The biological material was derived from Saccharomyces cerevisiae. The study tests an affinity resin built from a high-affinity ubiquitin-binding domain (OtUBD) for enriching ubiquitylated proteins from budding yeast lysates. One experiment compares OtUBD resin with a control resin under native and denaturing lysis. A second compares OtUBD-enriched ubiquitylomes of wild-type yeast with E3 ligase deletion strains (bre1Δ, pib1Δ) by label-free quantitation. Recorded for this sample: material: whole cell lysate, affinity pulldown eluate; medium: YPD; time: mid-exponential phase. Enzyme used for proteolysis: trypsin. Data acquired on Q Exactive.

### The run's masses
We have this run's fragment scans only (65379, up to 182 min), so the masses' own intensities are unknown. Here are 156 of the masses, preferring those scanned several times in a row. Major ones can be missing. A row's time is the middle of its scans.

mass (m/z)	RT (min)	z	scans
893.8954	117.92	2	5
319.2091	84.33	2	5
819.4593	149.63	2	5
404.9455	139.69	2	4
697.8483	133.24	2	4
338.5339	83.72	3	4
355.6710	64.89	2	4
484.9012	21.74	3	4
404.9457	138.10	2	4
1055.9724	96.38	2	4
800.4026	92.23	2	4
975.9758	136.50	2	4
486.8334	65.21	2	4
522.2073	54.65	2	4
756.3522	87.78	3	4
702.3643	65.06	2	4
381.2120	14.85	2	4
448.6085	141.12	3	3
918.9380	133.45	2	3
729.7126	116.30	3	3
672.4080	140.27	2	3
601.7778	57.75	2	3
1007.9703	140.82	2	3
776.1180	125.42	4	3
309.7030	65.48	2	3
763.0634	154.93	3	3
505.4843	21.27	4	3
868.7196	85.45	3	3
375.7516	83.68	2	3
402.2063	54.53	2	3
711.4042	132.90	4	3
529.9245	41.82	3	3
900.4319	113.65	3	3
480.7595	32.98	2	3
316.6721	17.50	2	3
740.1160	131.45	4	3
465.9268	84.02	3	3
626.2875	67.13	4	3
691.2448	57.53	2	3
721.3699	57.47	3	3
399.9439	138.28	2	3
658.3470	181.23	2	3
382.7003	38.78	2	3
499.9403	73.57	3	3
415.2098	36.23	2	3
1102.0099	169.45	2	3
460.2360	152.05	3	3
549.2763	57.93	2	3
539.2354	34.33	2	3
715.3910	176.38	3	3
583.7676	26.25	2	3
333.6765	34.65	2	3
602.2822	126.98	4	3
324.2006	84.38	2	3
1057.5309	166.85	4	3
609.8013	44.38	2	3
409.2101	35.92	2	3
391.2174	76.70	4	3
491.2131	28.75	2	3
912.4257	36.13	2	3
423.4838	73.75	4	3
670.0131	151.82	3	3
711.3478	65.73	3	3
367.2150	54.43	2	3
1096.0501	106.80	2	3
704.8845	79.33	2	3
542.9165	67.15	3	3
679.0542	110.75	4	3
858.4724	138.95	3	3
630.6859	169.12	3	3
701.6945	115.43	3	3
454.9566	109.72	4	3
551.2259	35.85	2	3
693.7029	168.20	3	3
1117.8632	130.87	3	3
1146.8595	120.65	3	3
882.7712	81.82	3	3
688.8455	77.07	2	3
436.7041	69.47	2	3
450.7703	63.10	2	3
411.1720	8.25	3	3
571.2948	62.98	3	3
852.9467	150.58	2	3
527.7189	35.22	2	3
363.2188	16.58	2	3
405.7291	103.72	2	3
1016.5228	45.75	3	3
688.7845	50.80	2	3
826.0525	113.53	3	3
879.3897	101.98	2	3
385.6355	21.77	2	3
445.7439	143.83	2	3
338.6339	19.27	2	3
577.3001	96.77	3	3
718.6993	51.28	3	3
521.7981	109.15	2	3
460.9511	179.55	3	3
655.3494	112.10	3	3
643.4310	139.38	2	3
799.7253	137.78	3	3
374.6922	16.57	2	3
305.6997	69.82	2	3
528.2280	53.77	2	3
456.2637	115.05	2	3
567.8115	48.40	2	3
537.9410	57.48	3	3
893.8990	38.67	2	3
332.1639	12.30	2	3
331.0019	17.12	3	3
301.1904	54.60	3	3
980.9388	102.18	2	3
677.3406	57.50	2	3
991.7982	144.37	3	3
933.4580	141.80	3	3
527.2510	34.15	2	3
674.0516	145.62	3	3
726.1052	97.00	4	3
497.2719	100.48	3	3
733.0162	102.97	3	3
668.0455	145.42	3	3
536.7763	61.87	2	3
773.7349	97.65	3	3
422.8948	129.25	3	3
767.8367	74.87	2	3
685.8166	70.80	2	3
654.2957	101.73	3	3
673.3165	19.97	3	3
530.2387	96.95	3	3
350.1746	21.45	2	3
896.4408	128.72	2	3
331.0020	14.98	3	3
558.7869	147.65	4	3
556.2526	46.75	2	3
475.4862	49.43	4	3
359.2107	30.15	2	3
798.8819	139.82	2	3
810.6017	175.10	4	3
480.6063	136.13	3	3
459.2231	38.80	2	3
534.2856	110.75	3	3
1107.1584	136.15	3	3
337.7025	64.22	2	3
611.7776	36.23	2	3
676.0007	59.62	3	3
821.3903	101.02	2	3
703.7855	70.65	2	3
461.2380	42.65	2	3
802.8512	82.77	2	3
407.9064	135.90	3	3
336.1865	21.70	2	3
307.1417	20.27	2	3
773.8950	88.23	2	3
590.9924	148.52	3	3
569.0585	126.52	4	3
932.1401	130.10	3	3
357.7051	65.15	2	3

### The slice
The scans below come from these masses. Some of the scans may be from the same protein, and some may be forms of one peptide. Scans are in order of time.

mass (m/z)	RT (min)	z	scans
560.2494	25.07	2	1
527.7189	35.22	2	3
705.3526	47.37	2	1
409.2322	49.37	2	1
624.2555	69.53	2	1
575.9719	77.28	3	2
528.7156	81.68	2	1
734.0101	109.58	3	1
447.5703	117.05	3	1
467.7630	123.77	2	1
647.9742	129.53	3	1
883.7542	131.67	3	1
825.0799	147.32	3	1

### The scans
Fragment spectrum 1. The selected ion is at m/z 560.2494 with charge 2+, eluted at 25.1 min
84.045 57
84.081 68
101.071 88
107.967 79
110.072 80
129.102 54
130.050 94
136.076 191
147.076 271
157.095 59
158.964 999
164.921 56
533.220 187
Sequences that fit:
1) VGQTNSPSDSQ, 80%
Source protein: DER1-like family member protein 1 (DFM1, Q12743), if the peptide is right
Marked peaks:
147.076: y1
533.220: y5
157.095: b2
130.050: y1-NH3
129.102: a2
84.045: imm. Q-NH3
101.071: imm. Q

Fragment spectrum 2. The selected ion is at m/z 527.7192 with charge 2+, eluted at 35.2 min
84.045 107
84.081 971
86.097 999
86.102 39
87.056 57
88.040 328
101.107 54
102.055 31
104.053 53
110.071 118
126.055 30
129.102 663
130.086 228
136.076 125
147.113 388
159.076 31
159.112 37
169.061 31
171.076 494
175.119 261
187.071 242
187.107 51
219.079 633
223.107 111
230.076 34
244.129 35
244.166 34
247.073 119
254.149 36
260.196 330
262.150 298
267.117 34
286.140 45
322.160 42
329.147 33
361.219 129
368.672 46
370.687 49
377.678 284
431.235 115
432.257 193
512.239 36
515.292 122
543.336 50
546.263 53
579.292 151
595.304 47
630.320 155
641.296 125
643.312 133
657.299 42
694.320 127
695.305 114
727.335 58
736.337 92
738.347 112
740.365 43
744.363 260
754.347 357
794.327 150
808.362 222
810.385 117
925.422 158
Sequences that fit:
1) DMNDM[Oxidation]AVSR, 99%
Source protein: ATPase GET3 (GET3, Q12154)
Marked peaks:
175.119: y1
262.150: y2
361.219: y3
432.257: y4
579.292: y5
694.320: y6
808.362: y7
247.073: b2
515.292: y5-CH4SO
630.320: y6-CH4SO
744.363: y7-CH4SO
88.040: a1
219.079: a2
87.056: imm. N
104.053: imm. M

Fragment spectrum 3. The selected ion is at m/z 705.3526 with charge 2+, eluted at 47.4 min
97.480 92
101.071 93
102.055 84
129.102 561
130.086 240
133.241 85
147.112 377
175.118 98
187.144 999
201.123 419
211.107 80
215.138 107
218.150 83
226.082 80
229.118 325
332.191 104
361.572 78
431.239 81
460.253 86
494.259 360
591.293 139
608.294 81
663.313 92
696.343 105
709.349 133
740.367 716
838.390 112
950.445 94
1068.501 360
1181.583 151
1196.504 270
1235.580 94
Sequences that fit: no reliable match

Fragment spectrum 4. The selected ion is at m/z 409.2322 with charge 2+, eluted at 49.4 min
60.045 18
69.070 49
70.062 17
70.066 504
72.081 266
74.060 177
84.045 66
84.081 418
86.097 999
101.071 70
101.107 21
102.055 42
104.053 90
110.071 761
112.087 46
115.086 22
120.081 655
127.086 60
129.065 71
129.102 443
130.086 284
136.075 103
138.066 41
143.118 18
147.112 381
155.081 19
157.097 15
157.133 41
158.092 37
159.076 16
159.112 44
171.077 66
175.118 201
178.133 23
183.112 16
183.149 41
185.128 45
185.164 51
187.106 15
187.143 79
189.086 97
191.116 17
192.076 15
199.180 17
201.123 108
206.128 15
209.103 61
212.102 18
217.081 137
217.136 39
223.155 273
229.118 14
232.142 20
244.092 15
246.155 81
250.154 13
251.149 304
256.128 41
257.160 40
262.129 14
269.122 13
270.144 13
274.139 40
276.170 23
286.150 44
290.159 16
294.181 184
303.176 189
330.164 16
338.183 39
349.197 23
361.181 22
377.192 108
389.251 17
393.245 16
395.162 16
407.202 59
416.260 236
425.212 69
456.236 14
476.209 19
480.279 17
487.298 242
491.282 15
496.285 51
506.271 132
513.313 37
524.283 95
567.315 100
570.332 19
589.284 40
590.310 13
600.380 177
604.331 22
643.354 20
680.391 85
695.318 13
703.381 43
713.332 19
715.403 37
Sequences that fit:
1) HLSSVFK, 99%
Source protein: Dimethyladenosine transferase (DIM1, P41819)
Marked peaks:
147.112: y1
294.181: y2
393.245: y3
480.279: y4
567.315: y5
680.391: y6
251.149: b2
338.183: b3
425.212: b4
524.283: b5
129.102: y1-H2O
130.086: y1-NH3
276.170: y2-H2O
407.202: b4-H2O
506.271: b5-H2O
223.155: a2
496.285: a5
159.112: internal SV-CO
183.112: internal LS-H2O
187.106: internal SV
201.123: internal LS
256.128: internal SSV-H2O
274.139: internal SSV
60.045: imm. S
72.081: imm. V
84.081: imm. K-NH3
86.097: imm. L/I
101.107: imm. K
110.071: imm. H
120.081: imm. F

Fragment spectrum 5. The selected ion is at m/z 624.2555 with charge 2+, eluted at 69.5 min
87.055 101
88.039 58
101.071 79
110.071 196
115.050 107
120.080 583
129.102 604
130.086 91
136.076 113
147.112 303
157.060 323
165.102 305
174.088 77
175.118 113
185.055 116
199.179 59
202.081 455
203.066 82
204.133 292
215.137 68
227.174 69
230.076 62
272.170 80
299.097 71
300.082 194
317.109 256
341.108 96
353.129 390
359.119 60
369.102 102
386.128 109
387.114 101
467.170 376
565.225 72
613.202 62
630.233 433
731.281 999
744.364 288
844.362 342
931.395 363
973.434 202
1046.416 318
Sequences that fit:
1) SNDSLTYNC[Methylthio]GK, 99%
Source protein: mRNA-decapping enzyme subunit 1 (DCP1, Q12517)
Marked peaks:
147.112: y1
204.133: y2
353.129: y3
467.170: y4
630.233: y5
731.281: y6
844.362: y7
931.395: y8
1046.416: y9
202.081: b2
317.109: b3
129.102: y1-H2O
130.086: y1-NH3
613.202: y5-NH3
185.055: b2-NH3
299.097: b3-H2O
300.082: b3-NH3
386.128: b4-H2O
387.114: b4-NH3
174.088: a2
203.066: internal DS
215.137: internal LT
230.076: internal ND
87.055: imm. N
88.039: imm. D
136.076: imm. Y

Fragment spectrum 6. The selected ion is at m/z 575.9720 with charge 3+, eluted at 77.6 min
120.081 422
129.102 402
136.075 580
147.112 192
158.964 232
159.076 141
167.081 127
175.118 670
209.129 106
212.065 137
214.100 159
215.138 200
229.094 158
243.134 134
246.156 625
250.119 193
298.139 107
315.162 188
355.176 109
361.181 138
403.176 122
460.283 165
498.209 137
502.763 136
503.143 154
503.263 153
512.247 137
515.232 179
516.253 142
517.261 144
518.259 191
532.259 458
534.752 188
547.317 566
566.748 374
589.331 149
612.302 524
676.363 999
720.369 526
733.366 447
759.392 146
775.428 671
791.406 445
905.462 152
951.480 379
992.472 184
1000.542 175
Sequences that fit:
1) NNFRPPPQVESSVVR, 99%
Source protein: Dimethyladenosine transferase (DIM1, P41819)
Marked peaks:
175.118: y1
460.283: y4
547.317: y5
676.363: y6
775.428: y7
1000.542: y9
229.094: b2
532.259: b4
315.162: b5++
951.480: b8
212.065: b2-NH3
515.232: b4-NH3
355.176: b6-NH3++
517.261: b9-NH3++
120.081: imm. F

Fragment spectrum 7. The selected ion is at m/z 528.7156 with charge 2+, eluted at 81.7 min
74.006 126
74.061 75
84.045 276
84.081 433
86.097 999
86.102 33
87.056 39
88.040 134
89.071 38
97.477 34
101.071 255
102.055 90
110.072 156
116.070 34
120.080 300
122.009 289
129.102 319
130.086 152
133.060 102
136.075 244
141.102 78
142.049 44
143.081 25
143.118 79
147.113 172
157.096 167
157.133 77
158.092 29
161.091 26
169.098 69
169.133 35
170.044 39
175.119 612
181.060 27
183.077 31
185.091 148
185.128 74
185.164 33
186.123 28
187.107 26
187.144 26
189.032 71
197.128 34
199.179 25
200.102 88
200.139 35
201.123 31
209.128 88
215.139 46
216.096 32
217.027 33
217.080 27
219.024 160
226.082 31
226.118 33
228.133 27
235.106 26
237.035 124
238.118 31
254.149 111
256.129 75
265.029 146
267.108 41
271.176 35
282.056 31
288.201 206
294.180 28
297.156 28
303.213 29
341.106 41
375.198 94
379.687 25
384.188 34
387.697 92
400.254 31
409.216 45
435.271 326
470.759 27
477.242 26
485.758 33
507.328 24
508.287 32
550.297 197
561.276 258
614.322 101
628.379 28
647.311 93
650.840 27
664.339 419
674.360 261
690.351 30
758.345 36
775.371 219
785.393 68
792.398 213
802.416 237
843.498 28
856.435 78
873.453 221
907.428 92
Sequences that fit:
1) C[Methylthio]DQNDFLR, 99%
Source protein: Dimethyladenosine transferase (DIM1, P41819)
Marked peaks:
175.119: y1
288.201: y2
435.271: y3
550.297: y4
664.339: y5
792.398: y6
907.428: y7
265.029: b2
158.092: y1-NH3
271.176: y2-NH3
647.311: y5-NH3
775.371: y6-NH3
387.697: y6-H2O++
122.009: a1
237.035: a2
84.045: imm. Q-NH3
86.097: imm. L/I
87.056: imm. N
88.040: imm. D
101.071: imm. Q
120.080: imm. F

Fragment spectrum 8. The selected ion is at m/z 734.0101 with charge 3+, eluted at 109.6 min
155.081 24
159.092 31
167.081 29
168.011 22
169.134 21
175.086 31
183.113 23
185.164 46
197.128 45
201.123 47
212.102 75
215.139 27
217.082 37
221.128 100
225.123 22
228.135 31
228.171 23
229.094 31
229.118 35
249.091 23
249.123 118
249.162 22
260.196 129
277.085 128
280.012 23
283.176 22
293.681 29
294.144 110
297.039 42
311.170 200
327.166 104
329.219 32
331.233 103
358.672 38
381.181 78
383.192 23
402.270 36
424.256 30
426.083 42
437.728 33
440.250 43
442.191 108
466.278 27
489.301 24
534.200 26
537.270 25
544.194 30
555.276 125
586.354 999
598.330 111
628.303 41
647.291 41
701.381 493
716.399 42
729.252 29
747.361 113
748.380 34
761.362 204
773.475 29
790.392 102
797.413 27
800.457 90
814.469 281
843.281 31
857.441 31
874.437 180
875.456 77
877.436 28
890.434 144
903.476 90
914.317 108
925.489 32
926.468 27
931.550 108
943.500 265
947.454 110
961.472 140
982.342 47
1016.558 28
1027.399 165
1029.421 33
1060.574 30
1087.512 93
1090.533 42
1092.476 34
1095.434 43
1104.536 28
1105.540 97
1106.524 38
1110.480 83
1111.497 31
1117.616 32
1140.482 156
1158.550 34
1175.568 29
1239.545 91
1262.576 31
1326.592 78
Sequences that fit:
1) KVTGM[Oxidation]NNLSC[Methylthio]M[Oxidation]EIDPSAALK, 99%
Source protein: ATPase GET3 (GET3, Q12154)
Marked peaks:
260.196: y2
331.233: y3
402.270: y4
489.301: y5
586.354: y6
293.681: y6++
701.381: y7
814.469: y8
943.500: y9
1090.533: y10
1239.545: y11
1326.592: y12
228.171: b2
329.219: b3
761.362: b7
381.181: b7++
874.437: b8
437.728: b8++
961.472: b9
1110.480: b10
925.489: y9-H2O
926.468: y9-NH3
537.270: y10-NH3++
1262.576: y12-CH4SO
1092.476: b10-H2O
183.113: internal VT-H2O
201.123: internal VT
228.135: internal NL
229.094: internal NN
229.118: internal ID
249.091: internal M[Oxidation]E-CO
277.085: internal M[Oxidation]E
297.039: internal C[Methylthio]M[Oxidation]
327.166: internal PSAA
426.083: internal C[Methylthio]M[Oxidation]E
440.250: internal PSAAL

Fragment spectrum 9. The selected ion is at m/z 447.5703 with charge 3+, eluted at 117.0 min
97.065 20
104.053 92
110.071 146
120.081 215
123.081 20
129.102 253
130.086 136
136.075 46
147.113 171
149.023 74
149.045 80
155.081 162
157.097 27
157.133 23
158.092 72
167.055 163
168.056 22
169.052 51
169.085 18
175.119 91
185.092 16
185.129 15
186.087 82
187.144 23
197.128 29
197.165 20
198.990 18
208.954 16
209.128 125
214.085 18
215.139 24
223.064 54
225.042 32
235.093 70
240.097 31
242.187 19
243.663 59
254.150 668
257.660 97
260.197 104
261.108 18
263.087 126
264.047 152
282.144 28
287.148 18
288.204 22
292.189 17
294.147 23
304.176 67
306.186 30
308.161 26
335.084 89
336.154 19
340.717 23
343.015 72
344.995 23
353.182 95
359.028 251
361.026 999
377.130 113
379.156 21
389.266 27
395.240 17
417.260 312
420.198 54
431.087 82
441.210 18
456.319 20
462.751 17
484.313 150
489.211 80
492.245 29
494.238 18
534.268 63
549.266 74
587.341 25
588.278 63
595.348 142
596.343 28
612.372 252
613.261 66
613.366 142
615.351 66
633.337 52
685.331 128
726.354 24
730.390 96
Sequences that fit:
1) KLEIMLGDFM[Oxidation]K, 90%
Source protein: Dimethyladenosine transferase (DIM1, P41819)
Marked peaks:
147.113: y1
294.147: y2
441.210: y3
613.261: y5
726.354: y6
242.187: b2
484.313: b4
615.351: b5
129.102: y1-H2O
130.086: y1-NH3
492.245: y4-CH4SO
549.266: y5-CH4SO
420.198: y7-H2O++
456.319: a4
104.053: imm. M
120.081: imm. F

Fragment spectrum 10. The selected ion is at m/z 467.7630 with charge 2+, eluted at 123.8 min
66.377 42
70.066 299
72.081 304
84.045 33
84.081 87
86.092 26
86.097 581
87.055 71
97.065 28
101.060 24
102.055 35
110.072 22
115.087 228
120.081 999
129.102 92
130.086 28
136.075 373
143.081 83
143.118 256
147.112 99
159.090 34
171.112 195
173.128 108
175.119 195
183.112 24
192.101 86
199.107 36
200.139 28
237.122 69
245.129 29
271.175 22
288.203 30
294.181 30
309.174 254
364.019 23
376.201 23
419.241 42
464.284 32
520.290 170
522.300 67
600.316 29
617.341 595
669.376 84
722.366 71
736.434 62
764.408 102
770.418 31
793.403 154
Sequences that fit:
1) GLFPTMIR, 50%
2) GLFPTMLR, 50%
Source protein: Carrier protein YMC2, mitochondrial (YMC2, P38087)
Marked peaks for the first candidate:
175.119: y1
288.203: y2
419.241: y3
520.290: y4
617.341: y5
309.174: y5++
764.408: y6
171.112: b2
271.175: y2-NH3
600.316: y5-NH3
143.118: a2
199.107: internal PT
245.129: internal FP
70.066: imm. P
86.097: imm. L/I
120.081: imm. F

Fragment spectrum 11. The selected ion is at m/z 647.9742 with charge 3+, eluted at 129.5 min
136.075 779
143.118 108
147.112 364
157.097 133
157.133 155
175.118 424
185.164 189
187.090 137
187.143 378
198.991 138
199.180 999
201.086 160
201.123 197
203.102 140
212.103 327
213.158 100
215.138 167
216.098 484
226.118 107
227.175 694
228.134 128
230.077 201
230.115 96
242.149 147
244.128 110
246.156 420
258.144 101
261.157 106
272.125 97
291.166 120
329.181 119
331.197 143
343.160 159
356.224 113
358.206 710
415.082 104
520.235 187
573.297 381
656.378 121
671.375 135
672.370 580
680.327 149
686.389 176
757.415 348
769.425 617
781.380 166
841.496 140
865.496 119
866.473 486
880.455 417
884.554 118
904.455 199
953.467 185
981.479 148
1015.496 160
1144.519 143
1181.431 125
Sequences that fit:
1) TTSSC[Methylthio]SIAIQM[Oxidation]ALSQPNK, 90%
Source protein: ATPase GET3 (GET3, Q12154)
Marked peaks:
147.112: y1
261.157: y2
358.206: y3
573.297: y5
686.389: y6
757.415: y7
904.455: y8
203.102: b2
244.128: y2-NH3
1015.496: y9-NH3
272.125: b3-H2O

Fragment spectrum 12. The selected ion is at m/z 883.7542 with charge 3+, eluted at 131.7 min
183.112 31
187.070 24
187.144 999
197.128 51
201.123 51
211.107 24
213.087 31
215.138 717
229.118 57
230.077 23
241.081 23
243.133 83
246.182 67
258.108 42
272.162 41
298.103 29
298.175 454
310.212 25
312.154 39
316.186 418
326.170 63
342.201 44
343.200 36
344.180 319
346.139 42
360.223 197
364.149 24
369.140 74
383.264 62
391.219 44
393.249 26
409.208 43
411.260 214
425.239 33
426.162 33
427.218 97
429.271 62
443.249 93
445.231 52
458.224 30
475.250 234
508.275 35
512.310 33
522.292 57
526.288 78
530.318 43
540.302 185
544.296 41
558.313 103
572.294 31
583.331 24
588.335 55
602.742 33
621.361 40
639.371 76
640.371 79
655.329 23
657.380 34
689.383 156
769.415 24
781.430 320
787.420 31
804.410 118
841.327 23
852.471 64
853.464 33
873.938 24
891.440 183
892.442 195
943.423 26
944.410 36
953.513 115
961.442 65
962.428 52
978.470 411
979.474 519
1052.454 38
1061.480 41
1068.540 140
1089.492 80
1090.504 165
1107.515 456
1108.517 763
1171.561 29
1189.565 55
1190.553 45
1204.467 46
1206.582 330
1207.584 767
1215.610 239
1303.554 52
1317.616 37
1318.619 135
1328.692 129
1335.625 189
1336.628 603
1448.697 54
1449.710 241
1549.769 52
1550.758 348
Sequences that fit:
1) QEQGEGETFDTVIFDTAPTGHTLR, 90%
Source protein: ATPase GET3 (GET3, Q12154)
Marked peaks:
583.331: y5
781.430: y7
391.219: y7++
852.471: y8
953.513: y9
1068.540: y10
1215.610: y11
1328.692: y12
258.108: b2
241.081: b2-NH3
369.140: b3-NH3
426.162: b4-NH3
841.327: b8-H2O
1204.467: b11-H2O

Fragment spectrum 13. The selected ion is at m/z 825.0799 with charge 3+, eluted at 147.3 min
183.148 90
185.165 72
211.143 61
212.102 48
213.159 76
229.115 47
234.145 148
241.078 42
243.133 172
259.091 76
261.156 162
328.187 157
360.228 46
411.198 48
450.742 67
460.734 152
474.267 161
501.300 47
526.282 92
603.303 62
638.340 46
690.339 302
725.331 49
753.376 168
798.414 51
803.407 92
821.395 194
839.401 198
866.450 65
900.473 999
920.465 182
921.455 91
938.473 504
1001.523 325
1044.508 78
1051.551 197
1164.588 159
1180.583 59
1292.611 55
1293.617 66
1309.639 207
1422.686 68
Sequences that fit:
1) HPQEVFTVIEEYTPISENVGGK, 99%
Source protein: tRNA (guanine(10)-N(2))-methyltransferase (TRM11, Q12463)
Marked peaks:
261.156: y3
360.228: y4
474.267: y5
603.303: y6
690.339: y7
900.473: y9
450.742: y9++
1001.523: y10
1164.588: y11
1293.617: y12
1422.686: y13
839.401: b7
938.473: b8
1051.551: b9
526.282: b9++
1180.583: b10
1309.639: b11
821.395: b7-H2O
411.198: b7-H2O++
920.465: b8-H2O
921.455: b8-NH3
460.734: b8-H2O++
1292.611: b11-NH3
183.148: internal PI-CO
185.165: internal VI-CO
211.143: internal PI
213.159: internal VI
243.133: internal IE
259.091: internal EE

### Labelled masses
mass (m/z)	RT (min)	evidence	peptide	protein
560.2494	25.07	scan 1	VGQTNSPSDSQ (uncertain)	DFM1, if the peptide is right
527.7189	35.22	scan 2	DMNDM[Oxidation]AVSR	GET3
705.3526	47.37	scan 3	not assigned	-
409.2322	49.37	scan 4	HLSSVFK	DIM1
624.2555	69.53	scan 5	SNDSLTYNC[Methylthio]GK	DCP1
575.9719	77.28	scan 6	NNFRPPPQVESSVVR	DIM1
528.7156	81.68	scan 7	C[Methylthio]DQNDFLR	DIM1
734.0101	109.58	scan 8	KVTGM[Oxidation]NNLSC[Methylthio]M[Oxidation]EIDPSAALK	GET3
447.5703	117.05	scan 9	KLEIMLGDFM[Oxidation]K	DIM1
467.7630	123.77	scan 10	GLFPTMIR (I or L uncertain)	YMC2
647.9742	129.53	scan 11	TTSSC[Methylthio]SIAIQM[Oxidation]ALSQPNK	GET3
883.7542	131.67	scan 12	QEQGEGETFDTVIFDTAPTGHTLR	GET3
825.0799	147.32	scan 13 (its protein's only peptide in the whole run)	HPQEVFTVIEEYTPISENVGGK	TRM11 (rests on one peptide)

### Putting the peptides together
- Scans 2, 8, 11 and 12: 4 peptides of ATPase GET3 (GET3, Q12154). These scans cover residues 32-49, 76-104 and 152-175 of its 354 residues.
- Scans 4, 6, 7 and 9: 4 peptides of Dimethyladenosine transferase (DIM1, P41819). These scans cover residues 23-29, 106-116, 194-208 and 298-305 of its 318 residues.